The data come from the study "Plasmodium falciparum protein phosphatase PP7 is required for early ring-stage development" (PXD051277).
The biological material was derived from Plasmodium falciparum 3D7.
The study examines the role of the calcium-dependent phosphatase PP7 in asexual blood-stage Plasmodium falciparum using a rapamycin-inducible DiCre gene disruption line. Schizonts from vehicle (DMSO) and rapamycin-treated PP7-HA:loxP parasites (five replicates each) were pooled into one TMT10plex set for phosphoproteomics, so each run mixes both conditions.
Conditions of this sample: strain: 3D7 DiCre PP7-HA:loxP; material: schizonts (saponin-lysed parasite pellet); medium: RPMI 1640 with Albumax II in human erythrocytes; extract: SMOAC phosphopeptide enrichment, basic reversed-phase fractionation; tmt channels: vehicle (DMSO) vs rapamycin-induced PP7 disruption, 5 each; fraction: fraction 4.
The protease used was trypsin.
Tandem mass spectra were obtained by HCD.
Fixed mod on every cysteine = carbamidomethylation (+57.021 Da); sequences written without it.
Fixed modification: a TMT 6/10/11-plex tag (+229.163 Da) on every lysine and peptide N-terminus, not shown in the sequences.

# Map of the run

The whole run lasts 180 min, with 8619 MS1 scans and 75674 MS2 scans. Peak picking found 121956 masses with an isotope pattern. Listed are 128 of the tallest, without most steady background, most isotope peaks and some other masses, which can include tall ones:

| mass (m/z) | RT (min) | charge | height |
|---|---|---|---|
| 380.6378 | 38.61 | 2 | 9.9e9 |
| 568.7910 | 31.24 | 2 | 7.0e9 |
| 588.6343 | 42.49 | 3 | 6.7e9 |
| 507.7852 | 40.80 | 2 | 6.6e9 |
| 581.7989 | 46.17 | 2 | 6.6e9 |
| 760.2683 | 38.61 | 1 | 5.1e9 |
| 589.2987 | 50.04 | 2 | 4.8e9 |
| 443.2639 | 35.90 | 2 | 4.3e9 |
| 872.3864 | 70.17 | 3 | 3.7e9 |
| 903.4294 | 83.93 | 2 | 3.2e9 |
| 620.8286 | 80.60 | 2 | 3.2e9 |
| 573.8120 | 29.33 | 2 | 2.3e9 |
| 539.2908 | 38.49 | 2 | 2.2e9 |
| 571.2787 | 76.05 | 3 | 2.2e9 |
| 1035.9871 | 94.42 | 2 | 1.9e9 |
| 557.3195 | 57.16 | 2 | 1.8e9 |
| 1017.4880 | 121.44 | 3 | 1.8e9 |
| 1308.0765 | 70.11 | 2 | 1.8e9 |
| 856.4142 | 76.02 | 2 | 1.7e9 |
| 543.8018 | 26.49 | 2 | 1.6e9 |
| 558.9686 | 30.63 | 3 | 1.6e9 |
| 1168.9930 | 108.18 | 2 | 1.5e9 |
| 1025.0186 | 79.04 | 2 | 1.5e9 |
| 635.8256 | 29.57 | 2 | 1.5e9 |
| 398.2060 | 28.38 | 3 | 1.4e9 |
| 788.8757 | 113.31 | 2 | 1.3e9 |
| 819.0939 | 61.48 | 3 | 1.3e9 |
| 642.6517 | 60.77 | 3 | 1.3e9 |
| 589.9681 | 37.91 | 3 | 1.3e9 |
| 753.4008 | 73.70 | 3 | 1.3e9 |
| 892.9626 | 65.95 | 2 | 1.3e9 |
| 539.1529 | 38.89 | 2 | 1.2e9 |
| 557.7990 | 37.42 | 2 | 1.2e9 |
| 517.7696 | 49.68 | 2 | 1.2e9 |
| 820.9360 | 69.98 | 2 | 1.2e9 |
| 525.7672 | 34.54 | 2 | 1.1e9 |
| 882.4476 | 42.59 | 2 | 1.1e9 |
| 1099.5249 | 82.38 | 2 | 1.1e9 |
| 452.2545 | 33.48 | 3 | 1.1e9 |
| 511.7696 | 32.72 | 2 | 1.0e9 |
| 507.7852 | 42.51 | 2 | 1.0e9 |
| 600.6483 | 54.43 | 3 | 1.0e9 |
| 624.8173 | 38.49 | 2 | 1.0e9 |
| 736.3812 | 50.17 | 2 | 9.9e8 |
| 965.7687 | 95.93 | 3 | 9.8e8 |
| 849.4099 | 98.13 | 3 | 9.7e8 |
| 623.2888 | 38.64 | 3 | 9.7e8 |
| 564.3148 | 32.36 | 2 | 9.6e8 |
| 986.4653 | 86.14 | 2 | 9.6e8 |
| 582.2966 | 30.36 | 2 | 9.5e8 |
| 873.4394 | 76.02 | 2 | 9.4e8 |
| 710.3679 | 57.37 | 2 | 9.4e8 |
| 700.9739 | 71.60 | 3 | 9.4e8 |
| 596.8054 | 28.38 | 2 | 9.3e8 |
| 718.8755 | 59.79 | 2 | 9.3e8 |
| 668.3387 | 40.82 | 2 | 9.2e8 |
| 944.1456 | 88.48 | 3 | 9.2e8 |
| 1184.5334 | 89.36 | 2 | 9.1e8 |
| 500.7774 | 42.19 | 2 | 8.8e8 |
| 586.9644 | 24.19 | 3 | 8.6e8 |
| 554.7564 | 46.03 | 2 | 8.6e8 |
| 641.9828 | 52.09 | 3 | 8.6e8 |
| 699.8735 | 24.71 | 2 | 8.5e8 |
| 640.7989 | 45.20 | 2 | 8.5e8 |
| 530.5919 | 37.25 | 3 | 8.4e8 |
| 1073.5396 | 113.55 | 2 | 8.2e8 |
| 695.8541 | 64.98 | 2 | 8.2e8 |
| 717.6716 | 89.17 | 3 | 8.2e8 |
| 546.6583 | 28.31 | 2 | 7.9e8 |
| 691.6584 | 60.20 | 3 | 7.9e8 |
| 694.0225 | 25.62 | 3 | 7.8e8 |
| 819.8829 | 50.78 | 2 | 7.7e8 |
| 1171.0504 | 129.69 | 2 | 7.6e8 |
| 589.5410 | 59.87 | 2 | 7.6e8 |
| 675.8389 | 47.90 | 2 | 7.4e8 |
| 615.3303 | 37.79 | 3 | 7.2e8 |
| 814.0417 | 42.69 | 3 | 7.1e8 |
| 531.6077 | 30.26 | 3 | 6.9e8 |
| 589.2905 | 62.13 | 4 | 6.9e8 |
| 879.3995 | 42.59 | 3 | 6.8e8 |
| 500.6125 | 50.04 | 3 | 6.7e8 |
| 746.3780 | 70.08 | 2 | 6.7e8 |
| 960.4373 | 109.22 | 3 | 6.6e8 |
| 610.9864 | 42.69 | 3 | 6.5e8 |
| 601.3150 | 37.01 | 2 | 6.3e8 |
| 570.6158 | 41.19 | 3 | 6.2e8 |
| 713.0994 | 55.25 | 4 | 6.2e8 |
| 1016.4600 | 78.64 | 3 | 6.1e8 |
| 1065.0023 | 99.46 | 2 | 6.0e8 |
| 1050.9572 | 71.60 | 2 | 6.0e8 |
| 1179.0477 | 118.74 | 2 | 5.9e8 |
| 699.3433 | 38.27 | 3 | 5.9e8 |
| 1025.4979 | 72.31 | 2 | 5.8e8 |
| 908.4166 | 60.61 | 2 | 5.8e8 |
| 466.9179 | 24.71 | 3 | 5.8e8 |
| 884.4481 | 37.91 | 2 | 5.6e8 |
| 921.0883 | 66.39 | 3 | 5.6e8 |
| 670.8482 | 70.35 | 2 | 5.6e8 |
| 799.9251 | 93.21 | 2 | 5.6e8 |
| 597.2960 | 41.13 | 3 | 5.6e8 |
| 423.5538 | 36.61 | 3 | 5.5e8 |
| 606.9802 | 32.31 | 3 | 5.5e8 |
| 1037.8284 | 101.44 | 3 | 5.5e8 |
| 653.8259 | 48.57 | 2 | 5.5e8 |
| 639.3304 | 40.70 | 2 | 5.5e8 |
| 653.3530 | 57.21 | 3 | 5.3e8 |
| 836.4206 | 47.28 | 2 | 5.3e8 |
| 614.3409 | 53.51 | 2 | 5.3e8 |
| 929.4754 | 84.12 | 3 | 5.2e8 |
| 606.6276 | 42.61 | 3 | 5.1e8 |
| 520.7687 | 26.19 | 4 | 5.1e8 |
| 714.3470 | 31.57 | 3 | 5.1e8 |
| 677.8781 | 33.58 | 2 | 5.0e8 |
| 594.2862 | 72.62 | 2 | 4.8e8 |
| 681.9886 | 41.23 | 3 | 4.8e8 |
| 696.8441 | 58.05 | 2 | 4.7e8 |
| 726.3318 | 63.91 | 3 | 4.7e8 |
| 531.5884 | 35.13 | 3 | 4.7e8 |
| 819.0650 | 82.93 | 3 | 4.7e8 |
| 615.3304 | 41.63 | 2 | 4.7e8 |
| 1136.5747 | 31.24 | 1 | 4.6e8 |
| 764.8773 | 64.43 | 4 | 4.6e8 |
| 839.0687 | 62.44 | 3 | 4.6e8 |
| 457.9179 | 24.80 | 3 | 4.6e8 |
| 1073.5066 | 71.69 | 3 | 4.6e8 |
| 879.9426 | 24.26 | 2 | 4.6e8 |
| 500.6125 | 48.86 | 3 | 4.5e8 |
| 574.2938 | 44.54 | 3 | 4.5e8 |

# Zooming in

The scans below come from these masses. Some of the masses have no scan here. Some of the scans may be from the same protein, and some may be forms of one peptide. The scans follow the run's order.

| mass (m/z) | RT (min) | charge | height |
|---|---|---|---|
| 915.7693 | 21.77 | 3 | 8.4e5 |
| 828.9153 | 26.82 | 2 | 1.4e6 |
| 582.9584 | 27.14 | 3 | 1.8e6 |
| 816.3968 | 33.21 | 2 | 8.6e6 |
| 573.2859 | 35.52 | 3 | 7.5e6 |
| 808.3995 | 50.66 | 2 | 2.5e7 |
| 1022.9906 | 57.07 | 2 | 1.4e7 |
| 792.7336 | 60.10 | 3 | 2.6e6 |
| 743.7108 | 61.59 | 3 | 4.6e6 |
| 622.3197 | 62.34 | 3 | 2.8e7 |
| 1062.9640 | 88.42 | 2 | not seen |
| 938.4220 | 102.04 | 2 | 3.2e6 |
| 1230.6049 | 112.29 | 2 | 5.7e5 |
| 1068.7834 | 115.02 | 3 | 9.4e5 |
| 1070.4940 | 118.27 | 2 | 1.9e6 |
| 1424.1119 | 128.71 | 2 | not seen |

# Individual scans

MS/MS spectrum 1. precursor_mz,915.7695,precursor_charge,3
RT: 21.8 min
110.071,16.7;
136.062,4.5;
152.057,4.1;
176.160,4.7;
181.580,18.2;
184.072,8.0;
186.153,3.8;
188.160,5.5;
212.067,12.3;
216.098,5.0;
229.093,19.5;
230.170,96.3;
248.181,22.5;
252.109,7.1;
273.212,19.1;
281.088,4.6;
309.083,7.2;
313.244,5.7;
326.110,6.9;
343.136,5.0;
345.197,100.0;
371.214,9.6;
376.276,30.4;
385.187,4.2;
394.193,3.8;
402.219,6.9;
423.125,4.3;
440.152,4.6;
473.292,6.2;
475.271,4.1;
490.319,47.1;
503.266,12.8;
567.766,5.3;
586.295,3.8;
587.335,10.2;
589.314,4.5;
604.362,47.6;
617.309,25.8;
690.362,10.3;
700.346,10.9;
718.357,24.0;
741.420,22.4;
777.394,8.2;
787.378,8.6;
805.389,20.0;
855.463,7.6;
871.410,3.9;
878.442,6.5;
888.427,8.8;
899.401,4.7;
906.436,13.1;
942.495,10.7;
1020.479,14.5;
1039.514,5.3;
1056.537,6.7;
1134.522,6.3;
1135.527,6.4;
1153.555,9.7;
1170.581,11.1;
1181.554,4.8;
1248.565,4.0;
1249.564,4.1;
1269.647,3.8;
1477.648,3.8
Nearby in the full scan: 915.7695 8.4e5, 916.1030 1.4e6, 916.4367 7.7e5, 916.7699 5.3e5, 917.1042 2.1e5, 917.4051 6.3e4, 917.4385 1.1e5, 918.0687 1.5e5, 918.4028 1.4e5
Candidate peptides: {"N(deam)GTNTSTNNNNNVNNSNHNNK": "99%"}
Matched peaks: Imm-H = 110.071, internal TN = 216.098, internal NN = 229.093, tag ion = 230.170, internal NH = 252.109, internal NNN = 343.136, b1 = 345.197, y4++ = 371.214, y1 = 376.276, b2-NH3 = 385.187, b2 = 402.219, y2-NH3 = 473.292, a3 = 475.271, y2 = 490.319, b3 = 503.266, y3-NH3 = 587.335, a4 = 589.314, y3 = 604.362, b4 = 617.309, a5 = 690.362, b5-H2O = 700.346, b5 = 718.357, y4 = 741.420, a6 = 777.394, b6-H2O = 787.378, b6 = 805.389, y5 = 855.463, a7 = 878.442, b7-H2O = 888.427, b7 = 906.436, y6 = 942.495, b8 = 1020.479, y7-NH3 = 1039.514, y7 = 1056.537, b9 = 1134.522, b9 isotope = 1135.527, y8-NH3 = 1153.555, y8 = 1170.581, b10 = 1248.565, b10 isotope = 1249.564, y9 = 1269.647

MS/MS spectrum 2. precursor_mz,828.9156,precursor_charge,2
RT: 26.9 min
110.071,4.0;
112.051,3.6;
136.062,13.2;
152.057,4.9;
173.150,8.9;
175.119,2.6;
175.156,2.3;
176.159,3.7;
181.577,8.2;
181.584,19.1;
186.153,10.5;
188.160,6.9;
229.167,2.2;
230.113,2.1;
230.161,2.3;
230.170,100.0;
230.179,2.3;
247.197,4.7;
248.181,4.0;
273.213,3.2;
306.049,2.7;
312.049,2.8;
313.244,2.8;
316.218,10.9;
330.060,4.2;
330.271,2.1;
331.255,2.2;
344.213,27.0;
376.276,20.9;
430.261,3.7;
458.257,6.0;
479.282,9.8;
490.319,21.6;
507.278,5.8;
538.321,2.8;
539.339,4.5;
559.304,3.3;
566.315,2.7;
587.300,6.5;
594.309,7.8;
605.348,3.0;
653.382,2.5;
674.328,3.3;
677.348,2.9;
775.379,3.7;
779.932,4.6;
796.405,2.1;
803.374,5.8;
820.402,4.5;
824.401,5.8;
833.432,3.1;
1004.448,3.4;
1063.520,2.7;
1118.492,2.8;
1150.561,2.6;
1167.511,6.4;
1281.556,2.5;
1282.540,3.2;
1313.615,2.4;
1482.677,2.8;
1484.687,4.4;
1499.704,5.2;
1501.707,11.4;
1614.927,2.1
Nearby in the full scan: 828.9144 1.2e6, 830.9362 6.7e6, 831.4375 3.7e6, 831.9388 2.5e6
Candidate peptides: {"NYSTENNDNK": "99%"}
Matched peaks: tag ion = 230.170, a1 = 316.218, b1 = 344.213, y1 = 376.276, a2 = 479.282, y2 = 490.319, b2 = 507.278, a3 = 566.315, b3 = 594.309, y3 = 605.348, b4-H2O = 677.348, a5 = 796.405, precursor-NH3++ = 820.402, b5 = 824.401, y5 = 833.432, y7 = 1063.520, y8 = 1150.561, b8 = 1167.511, b9 = 1281.556, y9 = 1313.615

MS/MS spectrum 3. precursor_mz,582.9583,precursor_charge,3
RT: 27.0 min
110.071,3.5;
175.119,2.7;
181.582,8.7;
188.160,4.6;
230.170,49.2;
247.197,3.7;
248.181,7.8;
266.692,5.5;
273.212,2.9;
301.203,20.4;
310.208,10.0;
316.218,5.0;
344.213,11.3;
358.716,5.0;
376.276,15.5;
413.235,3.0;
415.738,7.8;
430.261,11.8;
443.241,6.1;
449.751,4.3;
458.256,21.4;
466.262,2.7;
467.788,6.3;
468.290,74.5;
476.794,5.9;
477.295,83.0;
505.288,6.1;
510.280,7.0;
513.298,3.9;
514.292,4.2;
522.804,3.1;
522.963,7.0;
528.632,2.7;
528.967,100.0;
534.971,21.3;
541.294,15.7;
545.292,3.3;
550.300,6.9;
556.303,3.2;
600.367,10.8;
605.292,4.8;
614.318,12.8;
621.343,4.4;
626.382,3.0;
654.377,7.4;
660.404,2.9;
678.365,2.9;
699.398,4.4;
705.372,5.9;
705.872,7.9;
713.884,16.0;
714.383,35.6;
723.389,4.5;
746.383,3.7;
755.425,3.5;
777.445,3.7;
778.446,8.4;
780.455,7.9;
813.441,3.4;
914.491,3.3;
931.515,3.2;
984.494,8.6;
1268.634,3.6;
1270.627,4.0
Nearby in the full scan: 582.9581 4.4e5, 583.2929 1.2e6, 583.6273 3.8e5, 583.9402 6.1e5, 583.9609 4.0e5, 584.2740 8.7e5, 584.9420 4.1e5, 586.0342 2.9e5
Candidate peptides: {"NNM(ox)ITNDS(ph)RK": "99%"}
Matched peaks: tag ion = 230.170, y2++ = 266.692, y3-H3PO4++ = 301.203, a1 = 316.218, b1 = 344.213, y4-H3PO4++ = 358.716, y1 = 376.276, y5-H3PO4++ = 415.738, a2 = 430.261, b2 = 458.256, y6-H3PO4++ = 466.262, y7-H3PO4++ = 522.804, b3-CH4SO = 541.294, precursor-H3PO4+++ = 550.300, b3 = 605.292, b4-CH4SO = 654.377, b5-CH4SO = 755.425, y6-H3PO4 = 931.515, b7-CH4SO = 984.494

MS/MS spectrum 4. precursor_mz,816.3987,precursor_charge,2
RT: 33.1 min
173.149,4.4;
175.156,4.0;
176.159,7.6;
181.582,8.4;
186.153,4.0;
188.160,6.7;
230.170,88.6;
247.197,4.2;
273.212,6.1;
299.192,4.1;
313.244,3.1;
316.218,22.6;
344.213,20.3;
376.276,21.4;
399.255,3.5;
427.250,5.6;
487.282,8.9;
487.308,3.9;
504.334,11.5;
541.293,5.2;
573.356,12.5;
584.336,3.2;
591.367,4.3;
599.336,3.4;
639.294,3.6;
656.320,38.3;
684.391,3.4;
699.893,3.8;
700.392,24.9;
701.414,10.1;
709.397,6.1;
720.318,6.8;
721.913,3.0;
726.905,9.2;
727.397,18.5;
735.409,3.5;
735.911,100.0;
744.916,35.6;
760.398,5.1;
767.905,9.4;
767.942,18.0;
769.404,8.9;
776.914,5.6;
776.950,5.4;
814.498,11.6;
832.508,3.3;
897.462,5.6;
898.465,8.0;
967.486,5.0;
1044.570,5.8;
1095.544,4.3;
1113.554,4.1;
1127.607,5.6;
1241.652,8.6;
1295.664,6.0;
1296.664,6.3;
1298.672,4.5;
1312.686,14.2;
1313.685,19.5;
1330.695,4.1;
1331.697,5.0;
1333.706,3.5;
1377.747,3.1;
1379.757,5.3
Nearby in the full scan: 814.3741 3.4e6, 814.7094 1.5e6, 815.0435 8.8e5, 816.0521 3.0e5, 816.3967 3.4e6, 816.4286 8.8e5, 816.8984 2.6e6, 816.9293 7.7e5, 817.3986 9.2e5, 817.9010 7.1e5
Candidate peptides: {"NM(ox)NDIQS(ph)QK": "99%"}
Matched peaks: tag ion = 230.170, a1 = 316.218, b1 = 344.213, y1 = 376.276, b2-CH4SO = 427.250, y2-NH3 = 487.308, y2 = 504.334, b3-CH4SO = 541.293, y3-H3PO4 = 573.356, b4-CH4SO = 656.320, y4-H3PO4 = 701.414, b4 = 720.318, b5-CH4SO = 769.404, y5-H3PO4 = 814.498, b6-CH4SO = 897.462

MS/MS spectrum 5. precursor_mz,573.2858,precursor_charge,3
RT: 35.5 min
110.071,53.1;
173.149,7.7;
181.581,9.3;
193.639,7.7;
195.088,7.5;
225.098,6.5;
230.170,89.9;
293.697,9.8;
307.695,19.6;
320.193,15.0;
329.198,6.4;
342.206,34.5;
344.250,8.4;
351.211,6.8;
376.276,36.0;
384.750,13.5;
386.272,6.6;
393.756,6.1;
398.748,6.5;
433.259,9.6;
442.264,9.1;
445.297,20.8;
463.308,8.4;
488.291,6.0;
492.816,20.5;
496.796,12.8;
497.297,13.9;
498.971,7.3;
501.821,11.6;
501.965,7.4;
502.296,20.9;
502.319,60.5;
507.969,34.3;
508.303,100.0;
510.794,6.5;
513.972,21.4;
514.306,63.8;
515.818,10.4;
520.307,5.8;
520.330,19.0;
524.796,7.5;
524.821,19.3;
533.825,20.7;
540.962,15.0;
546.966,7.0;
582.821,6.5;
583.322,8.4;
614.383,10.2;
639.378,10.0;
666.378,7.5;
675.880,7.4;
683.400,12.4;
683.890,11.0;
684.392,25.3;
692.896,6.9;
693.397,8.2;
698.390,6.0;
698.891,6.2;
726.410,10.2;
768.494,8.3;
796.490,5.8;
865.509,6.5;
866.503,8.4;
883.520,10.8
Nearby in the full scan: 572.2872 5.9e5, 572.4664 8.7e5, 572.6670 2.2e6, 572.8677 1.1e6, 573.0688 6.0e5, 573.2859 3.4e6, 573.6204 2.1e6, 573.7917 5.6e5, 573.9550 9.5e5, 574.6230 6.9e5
Candidate peptides: {"RVES(ph)ISHGS(ph)K": "98%"}
Matched peaks: Imm-H = 110.071, b1++ = 193.639, tag ion = 230.170, b3++ = 307.695, y4-H3PO4++ = 320.193, b4-H3PO4++ = 342.206, y1 = 376.276, b1 = 386.272, b5-H3PO4++ = 398.748, b6-H3PO4++ = 442.264, y2-H3PO4 = 445.297, y3-H3PO4 = 502.319, b7-H3PO4++ = 510.794, b3 = 614.383, y4-H3PO4 = 639.378, b4-H3PO4 = 683.400, y5-H3PO4 = 726.410, b5-H3PO4 = 796.490, b6-H3PO4 = 883.520

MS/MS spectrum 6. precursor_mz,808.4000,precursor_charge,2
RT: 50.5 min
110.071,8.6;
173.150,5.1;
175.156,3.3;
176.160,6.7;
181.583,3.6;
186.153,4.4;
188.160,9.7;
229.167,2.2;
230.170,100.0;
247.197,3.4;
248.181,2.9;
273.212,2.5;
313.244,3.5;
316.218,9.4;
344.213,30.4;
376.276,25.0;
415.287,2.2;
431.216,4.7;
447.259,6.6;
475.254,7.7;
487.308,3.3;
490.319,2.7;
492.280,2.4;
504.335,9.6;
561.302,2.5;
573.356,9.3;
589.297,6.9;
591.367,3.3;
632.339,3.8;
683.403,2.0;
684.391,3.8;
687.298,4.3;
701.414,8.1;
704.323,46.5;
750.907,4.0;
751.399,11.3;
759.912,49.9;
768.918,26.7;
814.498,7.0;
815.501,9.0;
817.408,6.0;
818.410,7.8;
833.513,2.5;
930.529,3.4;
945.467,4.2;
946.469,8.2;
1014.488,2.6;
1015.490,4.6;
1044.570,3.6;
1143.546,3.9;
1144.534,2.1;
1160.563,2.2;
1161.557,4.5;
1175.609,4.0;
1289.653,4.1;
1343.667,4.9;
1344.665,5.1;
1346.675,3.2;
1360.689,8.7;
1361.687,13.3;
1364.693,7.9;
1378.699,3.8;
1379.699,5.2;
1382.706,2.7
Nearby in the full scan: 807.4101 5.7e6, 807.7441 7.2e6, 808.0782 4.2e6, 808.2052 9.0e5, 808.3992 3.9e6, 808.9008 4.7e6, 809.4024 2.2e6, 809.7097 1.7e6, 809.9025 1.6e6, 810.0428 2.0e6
Compared with scan 4, the neutral mass is about 16.00 Da lighter. Shared peaks include that scan's b1, y1 and y2. Shifted by that mass: that scan's b4 to 704.323.
Candidate peptides: {"NMNDIQS(ph)QK": "99%"}
Matched peaks: tag ion = 230.170, a1 = 316.218, b1 = 344.213, y1 = 376.276, a2 = 447.259, b2 = 475.254, y2-NH3 = 487.308, y2 = 504.335, a3 = 561.302, y3-H3PO4 = 573.356, b3 = 589.297, b4-NH3 = 687.298, y4-H3PO4 = 701.414, b4 = 704.323, y5-H3PO4 = 814.498, b5 = 817.408, b6 = 945.467, b7-H3PO4 = 1014.488

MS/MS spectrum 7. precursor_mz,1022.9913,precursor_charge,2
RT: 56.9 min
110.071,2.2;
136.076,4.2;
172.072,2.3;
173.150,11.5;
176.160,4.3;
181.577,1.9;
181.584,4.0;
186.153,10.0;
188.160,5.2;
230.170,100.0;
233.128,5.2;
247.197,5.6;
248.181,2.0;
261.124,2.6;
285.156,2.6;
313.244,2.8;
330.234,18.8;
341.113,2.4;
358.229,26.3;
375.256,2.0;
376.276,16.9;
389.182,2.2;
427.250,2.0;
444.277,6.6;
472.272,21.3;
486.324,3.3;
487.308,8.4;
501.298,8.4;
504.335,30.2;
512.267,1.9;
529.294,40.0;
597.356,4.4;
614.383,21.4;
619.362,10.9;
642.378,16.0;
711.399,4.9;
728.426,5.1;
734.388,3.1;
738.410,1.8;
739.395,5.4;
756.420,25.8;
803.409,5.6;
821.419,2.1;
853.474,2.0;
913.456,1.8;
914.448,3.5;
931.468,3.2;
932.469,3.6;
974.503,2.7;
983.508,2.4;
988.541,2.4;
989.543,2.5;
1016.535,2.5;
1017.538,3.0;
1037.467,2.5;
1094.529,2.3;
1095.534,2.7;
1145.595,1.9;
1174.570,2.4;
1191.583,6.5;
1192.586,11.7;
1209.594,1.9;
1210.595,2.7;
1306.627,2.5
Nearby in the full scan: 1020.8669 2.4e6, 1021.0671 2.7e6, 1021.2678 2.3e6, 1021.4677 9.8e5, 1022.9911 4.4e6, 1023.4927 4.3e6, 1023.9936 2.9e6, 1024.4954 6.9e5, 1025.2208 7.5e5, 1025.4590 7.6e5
Candidate peptides: {"QNGINPYQS(ph)DDQK": "99%"}
Matched peaks: Imm-Y = 136.076, internal NG = 172.072, tag ion = 230.170, internal PY-CO = 233.128, internal PY = 261.124, internal NGI = 285.156, a1 = 330.234, b1 = 358.229, y1 = 376.276, internal PYQ = 389.182, a2 = 444.277, b2 = 472.272, y2-H2O = 486.324, y2-NH3 = 487.308, a3 = 501.298, y2 = 504.335, b3-NH3 = 512.267, b3 = 529.294, a4 = 614.383, y3 = 619.362, b4 = 642.378, a5 = 728.426, y4 = 734.388, b5-H2O = 738.410, b5-NH3 = 739.395, b5 = 756.420, y5-H3PO4 = 803.409, b6 = 853.474, y6-H3PO4 = 931.468, y6-H3PO4 isotope = 932.469, a7 = 988.541, a7 isotope = 989.543, b7 = 1016.535, b7 isotope = 1017.538, y7-H3PO4 = 1094.529, y7-H3PO4 isotope = 1095.534, y8-H3PO4 = 1191.583

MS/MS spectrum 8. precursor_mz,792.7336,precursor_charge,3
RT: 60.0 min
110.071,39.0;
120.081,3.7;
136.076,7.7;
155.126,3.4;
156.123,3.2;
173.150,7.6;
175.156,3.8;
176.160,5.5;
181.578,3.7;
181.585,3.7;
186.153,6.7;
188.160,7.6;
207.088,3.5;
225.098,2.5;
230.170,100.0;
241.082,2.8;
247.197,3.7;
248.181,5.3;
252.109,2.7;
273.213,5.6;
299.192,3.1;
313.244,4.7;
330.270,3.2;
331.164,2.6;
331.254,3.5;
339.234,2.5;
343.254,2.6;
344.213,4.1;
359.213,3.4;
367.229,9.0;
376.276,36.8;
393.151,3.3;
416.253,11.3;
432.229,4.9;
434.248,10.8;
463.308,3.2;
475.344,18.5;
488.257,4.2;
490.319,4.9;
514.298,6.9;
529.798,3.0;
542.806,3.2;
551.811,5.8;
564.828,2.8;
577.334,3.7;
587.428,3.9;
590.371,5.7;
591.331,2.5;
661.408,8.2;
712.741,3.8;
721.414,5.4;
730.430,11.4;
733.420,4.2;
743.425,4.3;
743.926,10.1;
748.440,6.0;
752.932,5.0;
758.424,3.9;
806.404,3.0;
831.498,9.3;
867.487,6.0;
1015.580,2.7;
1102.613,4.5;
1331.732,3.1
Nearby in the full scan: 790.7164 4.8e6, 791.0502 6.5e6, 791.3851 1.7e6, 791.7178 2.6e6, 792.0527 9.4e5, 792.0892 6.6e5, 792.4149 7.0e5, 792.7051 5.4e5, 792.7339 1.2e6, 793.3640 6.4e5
Candidate peptides: {"KEDTTS(ph)PLHS(ph)ADVK isolated at M+1": "55%", "KEDT(ph)TSPLHS(ph)ADVK isolated at M+1": "20%", "KEDTT(ph)SPLHS(ph)ADVK isolated at M+1": "15%"}
Too few site-determining ions to place the modification firmly.
Matched peaks for the leading candidate: Imm-H = 110.071, tag ion = 230.170, y1 = 376.276, b3++ = 416.253, y6-H3PO4++ = 434.248, y2 = 475.344, b6-H3PO4++ = 551.811, b1 = 587.428, y3 = 590.371, y4 = 661.408, y5-H3PO4 = 730.430, b3 = 831.498, y6-H3PO4 = 867.487, b5-H2O = 1015.580, b6-H3PO4 = 1102.613

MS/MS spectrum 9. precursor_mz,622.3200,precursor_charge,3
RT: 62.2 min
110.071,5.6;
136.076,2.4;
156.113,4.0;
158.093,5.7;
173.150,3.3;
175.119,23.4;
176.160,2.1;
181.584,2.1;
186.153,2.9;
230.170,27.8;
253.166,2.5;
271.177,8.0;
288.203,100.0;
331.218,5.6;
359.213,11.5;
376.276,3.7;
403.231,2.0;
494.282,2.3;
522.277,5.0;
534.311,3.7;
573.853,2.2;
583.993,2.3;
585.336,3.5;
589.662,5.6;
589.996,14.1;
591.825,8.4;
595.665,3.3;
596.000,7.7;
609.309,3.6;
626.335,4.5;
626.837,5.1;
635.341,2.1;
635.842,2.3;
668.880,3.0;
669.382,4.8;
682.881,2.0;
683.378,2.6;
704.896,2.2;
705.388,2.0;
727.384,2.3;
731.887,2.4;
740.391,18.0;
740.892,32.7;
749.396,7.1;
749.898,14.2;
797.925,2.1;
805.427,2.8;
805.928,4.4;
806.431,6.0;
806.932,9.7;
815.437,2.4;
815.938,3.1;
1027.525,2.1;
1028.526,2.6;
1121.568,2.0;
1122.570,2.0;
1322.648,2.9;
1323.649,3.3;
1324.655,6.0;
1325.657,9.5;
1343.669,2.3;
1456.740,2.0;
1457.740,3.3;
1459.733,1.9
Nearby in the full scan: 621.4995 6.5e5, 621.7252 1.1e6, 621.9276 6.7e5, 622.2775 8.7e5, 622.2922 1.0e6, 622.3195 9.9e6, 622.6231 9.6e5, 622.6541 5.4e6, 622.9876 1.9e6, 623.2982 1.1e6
Candidate peptides: {"EYSTKDS(ph)IDLR": "99%"}
Matched peaks: Imm-Y = 136.076, y1-NH3 = 158.093, y1 = 175.119, tag ion = 230.170, y2-NH3 = 271.177, y2 = 288.203, a1 = 331.218, b1 = 359.213, y3 = 403.231, a2 = 494.282, b2 = 522.277, b5++ = 534.311, y5-H3PO4 = 585.336, precursor-H3PO4+++ = 589.662, b6++ = 591.825, b3 = 609.309, b7-H3PO4++ = 626.335, b7-H3PO4++ isotope = 626.837, b8-H3PO4++ = 682.881, b8-H3PO4++ isotope = 683.378, b9-H3PO4++ = 740.391, y9-H2O = 1325.657, y9 = 1343.669

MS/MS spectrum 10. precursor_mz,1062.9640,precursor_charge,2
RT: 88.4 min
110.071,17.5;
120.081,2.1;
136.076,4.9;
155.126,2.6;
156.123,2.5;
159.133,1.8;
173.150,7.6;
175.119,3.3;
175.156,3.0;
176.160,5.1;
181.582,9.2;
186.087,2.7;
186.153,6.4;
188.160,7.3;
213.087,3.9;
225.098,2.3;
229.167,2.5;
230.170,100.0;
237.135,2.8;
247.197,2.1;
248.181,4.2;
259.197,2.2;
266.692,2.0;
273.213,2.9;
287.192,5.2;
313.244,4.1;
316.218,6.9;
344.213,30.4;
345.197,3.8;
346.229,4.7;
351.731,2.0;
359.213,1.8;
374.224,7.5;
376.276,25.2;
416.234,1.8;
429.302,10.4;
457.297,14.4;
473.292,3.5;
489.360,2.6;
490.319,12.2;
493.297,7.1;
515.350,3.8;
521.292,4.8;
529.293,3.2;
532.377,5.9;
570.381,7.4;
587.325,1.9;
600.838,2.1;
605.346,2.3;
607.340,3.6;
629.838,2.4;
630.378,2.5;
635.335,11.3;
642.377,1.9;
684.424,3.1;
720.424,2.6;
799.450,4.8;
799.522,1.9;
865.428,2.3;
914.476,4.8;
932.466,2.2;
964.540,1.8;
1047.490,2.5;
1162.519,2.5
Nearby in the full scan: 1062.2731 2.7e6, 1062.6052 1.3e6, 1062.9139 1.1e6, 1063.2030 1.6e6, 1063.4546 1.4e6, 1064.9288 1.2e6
Candidate peptides: {"GSFNIS(ph)DDDEMDNK": "99%"}
Matched peaks: Imm-F = 120.081, tag ion = 230.170, a1 = 259.197, b1 = 287.192, a2 = 346.229, b2 = 374.224, y1 = 376.276, y2-NH3 = 473.292, y2 = 490.319, a3 = 493.297, b3 = 521.292, y3 = 605.346, a4 = 607.340, b4 = 635.335, y5 = 865.428, b7-H3PO4 = 932.466, b8-H3PO4 = 1047.490, b9-H3PO4 = 1162.519

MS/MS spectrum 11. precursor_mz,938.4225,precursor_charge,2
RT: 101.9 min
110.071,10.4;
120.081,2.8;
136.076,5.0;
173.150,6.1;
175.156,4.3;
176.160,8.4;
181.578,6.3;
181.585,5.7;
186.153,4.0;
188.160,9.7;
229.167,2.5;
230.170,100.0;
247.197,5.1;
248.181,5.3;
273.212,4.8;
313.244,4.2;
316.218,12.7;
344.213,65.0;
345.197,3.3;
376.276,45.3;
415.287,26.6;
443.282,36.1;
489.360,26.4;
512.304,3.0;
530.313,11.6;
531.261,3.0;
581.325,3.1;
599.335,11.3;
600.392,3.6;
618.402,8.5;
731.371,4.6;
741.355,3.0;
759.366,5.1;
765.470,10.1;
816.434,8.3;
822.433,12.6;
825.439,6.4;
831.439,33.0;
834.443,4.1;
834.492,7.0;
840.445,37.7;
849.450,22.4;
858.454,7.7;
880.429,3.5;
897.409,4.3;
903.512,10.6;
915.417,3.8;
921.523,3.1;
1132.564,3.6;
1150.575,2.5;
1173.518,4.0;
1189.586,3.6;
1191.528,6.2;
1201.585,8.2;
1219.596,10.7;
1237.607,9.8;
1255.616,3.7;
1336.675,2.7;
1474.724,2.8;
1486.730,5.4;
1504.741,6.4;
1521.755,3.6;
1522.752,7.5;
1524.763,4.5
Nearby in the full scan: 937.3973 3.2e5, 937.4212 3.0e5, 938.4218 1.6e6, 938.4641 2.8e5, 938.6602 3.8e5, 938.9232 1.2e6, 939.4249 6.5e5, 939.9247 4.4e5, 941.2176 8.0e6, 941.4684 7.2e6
Candidate peptides: {"NVSS(ph)CSS(ph)FELK": "85%", "NVSS(ph)CS(ph)SFELK": "10%"}
Too few site-determining ions to place the modification firmly.
Matched peaks for the leading candidate: Imm-F = 120.081, tag ion = 230.170, a1 = 316.218, b1 = 344.213, y1 = 376.276, a2 = 415.287, b2 = 443.282, y2 = 489.360, b3-H2O = 512.304, b3 = 530.313, b4-H3PO4 = 599.335, y3-H2O = 600.392, y3 = 618.402, b5-H3PO4 = 759.366, y4 = 765.470, y5-H3PO4 = 834.492, y6-H3PO4 = 921.523

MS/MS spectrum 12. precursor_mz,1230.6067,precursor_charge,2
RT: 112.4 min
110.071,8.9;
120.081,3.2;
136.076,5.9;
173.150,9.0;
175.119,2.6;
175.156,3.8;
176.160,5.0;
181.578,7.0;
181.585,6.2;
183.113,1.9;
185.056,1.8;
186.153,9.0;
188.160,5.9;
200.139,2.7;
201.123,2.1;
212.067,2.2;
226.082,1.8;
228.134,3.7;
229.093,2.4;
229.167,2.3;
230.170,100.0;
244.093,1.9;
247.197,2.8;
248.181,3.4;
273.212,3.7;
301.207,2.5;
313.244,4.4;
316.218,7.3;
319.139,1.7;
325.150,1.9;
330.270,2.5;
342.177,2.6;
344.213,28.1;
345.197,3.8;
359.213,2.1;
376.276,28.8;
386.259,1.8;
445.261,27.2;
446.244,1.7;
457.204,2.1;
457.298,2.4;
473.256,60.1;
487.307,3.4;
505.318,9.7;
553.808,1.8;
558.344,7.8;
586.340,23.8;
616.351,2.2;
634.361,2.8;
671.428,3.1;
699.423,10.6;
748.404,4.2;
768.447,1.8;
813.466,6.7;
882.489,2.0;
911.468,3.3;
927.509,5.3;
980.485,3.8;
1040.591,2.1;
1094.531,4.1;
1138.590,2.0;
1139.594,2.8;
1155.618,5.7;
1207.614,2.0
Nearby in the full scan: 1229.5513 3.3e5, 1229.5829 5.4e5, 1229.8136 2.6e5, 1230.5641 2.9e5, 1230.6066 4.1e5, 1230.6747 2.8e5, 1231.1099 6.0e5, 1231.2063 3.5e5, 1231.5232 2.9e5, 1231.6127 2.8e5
Candidate peptides: {"NEILNNLDINS(ph)YNEEK": "99%"}
Matched peaks: Imm-Y = 136.076, internal LN-CO = 200.139, internal NE-H2O = 226.082, internal LN = 228.134, internal NN = 229.093, tag ion = 230.170, internal NE = 244.093, a1 = 316.218, internal LNN = 342.177, b1 = 344.213, y1 = 376.276, a2 = 445.261, internal NNLD = 457.204, b2 = 473.256, y2-H2O = 487.307, y2 = 505.318, a3 = 558.344, b3 = 586.340, y3-H2O = 616.351, y3 = 634.361, a4 = 671.428, b4 = 699.423, y4 = 748.404, b5 = 813.466, y5 = 911.468, b6 = 927.509, y6-H3PO4 = 980.485, b7 = 1040.591, y7-H3PO4 = 1094.531, b8-NH3 = 1138.590, b8 = 1155.618, y8-H3PO4 = 1207.614

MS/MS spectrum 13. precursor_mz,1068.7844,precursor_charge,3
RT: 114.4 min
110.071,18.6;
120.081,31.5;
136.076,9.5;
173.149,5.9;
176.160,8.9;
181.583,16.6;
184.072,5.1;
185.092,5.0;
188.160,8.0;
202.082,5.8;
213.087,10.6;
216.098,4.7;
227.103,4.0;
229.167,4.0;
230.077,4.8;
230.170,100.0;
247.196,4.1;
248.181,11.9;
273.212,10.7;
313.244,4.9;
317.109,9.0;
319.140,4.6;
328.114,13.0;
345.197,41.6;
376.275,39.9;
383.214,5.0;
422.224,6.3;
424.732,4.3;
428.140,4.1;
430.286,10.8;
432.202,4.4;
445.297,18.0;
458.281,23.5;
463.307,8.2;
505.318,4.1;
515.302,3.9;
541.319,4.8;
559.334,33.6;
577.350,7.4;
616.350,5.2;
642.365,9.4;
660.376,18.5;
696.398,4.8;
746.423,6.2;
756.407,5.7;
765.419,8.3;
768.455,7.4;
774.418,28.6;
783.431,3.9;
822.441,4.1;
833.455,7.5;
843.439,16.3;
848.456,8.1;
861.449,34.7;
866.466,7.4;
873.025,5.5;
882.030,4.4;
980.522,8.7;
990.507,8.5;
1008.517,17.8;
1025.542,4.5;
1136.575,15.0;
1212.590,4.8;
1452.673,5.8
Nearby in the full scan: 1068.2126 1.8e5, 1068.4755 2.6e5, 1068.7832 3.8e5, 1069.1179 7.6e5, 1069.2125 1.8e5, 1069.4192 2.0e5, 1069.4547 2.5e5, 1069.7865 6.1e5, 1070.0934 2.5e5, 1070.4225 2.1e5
Candidate peptides: {"DITTNSFQSNDFVNS(ph)Y(ph)TS(ph)HNSK": "25%", "DITTNSFQSNDFVNSY(ph)T(ph)S(ph)HNSK": "15%", "DITTNSFQSNDFVNS(ph)YT(ph)S(ph)HNSK": "10%", "DITTNSFQSNDFVNSY(ph)TS(ph)HNS(ph)K": "10%"}
Too few site-determining ions to place the modification firmly.
Matched peaks for the leading candidate: Imm-H = 110.071, Imm-F = 120.081, Imm-Y = 136.076, internal NS-H2O = 184.072, internal NS = 202.082, internal TN = 216.098, internal ND = 230.077, tag ion = 230.170, internal SND = 317.109, b1 = 345.197, y1 = 376.275, a2 = 430.286, y5-H2O++ = 432.202, y2-H2O = 445.297, b2 = 458.281, y2 = 463.307, b3-H2O = 541.319, y3 = 577.350, b4-H2O = 642.365, b4 = 660.376, y4-H2O = 696.398, a5 = 746.423, b5-H2O = 756.407, b5 = 774.418, y5-H3PO4 = 783.431, a6 = 833.455, b6-H2O = 843.439, b6 = 861.449, a7 = 980.522, b7-H2O = 990.507, b7 = 1008.517, b8 = 1136.575, b11 = 1452.673

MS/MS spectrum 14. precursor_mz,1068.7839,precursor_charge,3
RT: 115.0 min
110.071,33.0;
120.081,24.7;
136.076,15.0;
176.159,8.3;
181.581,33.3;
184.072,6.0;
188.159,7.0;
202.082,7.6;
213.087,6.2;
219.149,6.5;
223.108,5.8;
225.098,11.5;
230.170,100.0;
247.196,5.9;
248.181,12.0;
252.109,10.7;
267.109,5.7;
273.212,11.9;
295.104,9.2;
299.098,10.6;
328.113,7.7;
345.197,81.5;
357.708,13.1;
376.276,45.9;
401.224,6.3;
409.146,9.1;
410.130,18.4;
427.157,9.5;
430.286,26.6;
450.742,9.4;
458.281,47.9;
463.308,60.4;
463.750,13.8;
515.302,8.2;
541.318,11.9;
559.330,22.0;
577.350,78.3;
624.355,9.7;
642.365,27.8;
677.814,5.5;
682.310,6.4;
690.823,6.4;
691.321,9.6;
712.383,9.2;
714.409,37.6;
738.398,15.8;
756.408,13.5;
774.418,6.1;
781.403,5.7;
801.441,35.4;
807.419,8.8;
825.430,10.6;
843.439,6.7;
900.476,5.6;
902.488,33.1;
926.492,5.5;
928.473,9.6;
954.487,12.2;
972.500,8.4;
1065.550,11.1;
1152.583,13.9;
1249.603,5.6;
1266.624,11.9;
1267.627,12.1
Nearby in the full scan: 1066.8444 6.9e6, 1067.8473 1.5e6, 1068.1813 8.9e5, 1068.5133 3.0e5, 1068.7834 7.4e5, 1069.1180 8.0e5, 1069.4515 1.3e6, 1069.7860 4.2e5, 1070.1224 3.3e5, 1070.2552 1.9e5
Candidate peptides: no confident match

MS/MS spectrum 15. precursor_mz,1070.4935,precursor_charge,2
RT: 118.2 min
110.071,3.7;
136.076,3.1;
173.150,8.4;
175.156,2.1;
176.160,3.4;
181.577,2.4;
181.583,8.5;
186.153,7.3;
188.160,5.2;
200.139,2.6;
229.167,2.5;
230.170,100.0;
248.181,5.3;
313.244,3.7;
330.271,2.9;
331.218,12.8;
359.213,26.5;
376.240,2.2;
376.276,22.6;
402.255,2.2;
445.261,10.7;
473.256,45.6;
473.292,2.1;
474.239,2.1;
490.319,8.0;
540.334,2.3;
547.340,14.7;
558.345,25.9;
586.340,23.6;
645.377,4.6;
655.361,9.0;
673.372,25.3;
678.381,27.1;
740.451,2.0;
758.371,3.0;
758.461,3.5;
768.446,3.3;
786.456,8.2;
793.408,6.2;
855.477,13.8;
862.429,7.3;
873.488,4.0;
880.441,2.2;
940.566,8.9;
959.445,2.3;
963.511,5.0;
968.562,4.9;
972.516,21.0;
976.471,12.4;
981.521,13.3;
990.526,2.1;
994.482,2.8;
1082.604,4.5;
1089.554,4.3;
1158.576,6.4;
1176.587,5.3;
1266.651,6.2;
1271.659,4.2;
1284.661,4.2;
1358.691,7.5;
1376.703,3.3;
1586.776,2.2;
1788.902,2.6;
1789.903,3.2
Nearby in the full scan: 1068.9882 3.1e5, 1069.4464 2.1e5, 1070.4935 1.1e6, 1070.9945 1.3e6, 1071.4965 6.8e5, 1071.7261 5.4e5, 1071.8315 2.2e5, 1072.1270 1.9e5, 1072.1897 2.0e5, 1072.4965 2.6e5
Candidate peptides: {"ENISLS(ph)INS(ph)DMGNK": "98%"}
Matched peaks: tag ion = 230.170, a1 = 331.218, b1 = 359.213, y1 = 376.276, a2 = 445.261, b2 = 473.256, y2-NH3 = 473.292, y2 = 490.319, y3 = 547.340, a3 = 558.345, b3 = 586.340, a4 = 645.377, b4-H2O = 655.361, b4 = 673.372, y4 = 678.381, a5 = 758.461, b5-H2O = 768.446, b5 = 786.456, y5 = 793.408, b6-H3PO4 = 855.477, y6-H3PO4 = 862.429, b7-H3PO4 = 968.562, y7-H3PO4 = 976.471, b8-H3PO4 = 1082.604, y8-H3PO4 = 1089.554

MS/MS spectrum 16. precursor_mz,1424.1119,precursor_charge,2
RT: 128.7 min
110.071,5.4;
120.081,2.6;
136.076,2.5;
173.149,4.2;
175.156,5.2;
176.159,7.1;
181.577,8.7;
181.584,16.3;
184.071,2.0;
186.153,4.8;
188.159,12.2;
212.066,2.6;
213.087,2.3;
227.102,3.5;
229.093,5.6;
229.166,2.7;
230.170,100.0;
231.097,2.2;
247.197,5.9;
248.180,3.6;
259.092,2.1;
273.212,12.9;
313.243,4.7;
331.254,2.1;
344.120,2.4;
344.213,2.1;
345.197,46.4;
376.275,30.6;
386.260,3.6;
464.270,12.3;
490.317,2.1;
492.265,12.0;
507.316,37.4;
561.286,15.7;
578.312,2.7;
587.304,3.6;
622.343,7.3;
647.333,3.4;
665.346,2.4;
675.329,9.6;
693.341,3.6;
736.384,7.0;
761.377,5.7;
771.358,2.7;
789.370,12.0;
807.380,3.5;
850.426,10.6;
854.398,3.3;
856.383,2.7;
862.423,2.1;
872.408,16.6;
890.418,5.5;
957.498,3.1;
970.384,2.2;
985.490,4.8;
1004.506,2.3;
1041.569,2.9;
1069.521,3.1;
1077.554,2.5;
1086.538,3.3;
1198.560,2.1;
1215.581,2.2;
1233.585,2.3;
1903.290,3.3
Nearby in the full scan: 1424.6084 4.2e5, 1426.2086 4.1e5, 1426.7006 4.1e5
Candidate peptides: {"DFS(ph)NNTLT(ph)EMNNNINNDMK": "65%", "DFSNNT(ph)LT(ph)EMNNNINNDMK": "30%"}
Too few site-determining ions to place the modification firmly.
Matched peaks for the leading candidate: Imm-F = 120.081, internal NN = 229.093, tag ion = 230.170, internal NND = 344.120, b1 = 345.197, y1 = 376.275, a2 = 464.270, b2 = 492.265, y2 = 507.316, b3-H3PO4 = 561.286, y3 = 622.343, b4-H3PO4 = 675.329, y4 = 736.384, b5-H3PO4 = 789.370, y5 = 850.426, b6-H3PO4 = 890.418, b6-H2O = 970.384, y7 = 1077.554

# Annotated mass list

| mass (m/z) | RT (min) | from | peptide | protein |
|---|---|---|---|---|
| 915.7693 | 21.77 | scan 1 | N(deam)GTNTSTNNNNNVNNSNHNNK | Oocyst rupture protein 2, putative (Q8IL74) |
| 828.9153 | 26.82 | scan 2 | NYSTENNDNK | Uncharacterized protein (C0H4X7) |
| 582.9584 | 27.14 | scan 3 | NNM(ox)ITNDS(ph)RK | Oocyst rupture protein 2, putative (Q8IL74) |
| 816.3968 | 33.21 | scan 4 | NM(ox)NDIQS(ph)QK | Oocyst rupture protein 2, putative (Q8IL74) |
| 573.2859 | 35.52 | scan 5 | RVES(ph)ISHGS(ph)K | Uncharacterized protein (C0H4X7) |
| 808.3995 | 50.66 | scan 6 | NMNDIQS(ph)QK | Oocyst rupture protein 2, putative (Q8IL74) |
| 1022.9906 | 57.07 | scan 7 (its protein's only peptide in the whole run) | QNGINPYQS(ph)DDQK | DNA-directed DNA polymerase (C6KTD8) (rests on one peptide) |
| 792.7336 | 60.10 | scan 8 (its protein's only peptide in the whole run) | KEDTTS(ph)PLHS(ph)ADVK isolated at M+1 (site uncertain) | DNA-directed DNA polymerase (C6KTD8) (rests on one peptide) |
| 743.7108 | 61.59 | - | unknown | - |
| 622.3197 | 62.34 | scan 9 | EYSTKDS(ph)IDLR | Uncharacterized protein (C0H4X7) |
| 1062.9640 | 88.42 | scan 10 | GSFNIS(ph)DDDEMDNK | Uncharacterized protein (C0H4X7) |
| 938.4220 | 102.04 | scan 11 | NVSS(ph)CSS(ph)FELK (site uncertain) | Oocyst rupture protein 2, putative (Q8IL74) |
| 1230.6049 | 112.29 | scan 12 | NEILNNLDINS(ph)YNEEK | Uncharacterized protein (C0H4X7) |
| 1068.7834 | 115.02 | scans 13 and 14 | DITTNSFQSNDFVNS(ph)Y(ph)TS(ph)HNSK (only a guess) | Oocyst rupture protein 2, putative (Q8IL74), if the peptide is right |
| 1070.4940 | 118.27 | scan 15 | ENISLS(ph)INS(ph)DMGNK | Uncharacterized protein (C0H4X7) |
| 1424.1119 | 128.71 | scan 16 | DFS(ph)NNTLT(ph)EMNNNINNDMK (site uncertain) | Oocyst rupture protein 2, putative (Q8IL74) |

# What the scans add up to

- Scans 1, 3, 4, 6, 11 and 16: 5 peptides of Oocyst rupture protein 2, putative (PF3D7_1439500, Q8IL74). These scans cover residues 406-424, 528-536, 571-591 and 716-736 of its 1074 residues. Scan 13 may belong here too.
- Scans 2, 5, 9, 10, 12 and 15: 6 peptides of Uncharacterized protein (PF3D7_0825000, C0H4X7). These scans cover residues 36-49, 192-205, 215-224, 244-264 and 331-346 of its 1664 residues.
- Scans 7 and 8: 2 peptides of DNA-directed DNA polymerase (PF3D7_0630300, C6KTD8). These scans cover residues 1326-1339 and 2570-2582 of its 2907 residues.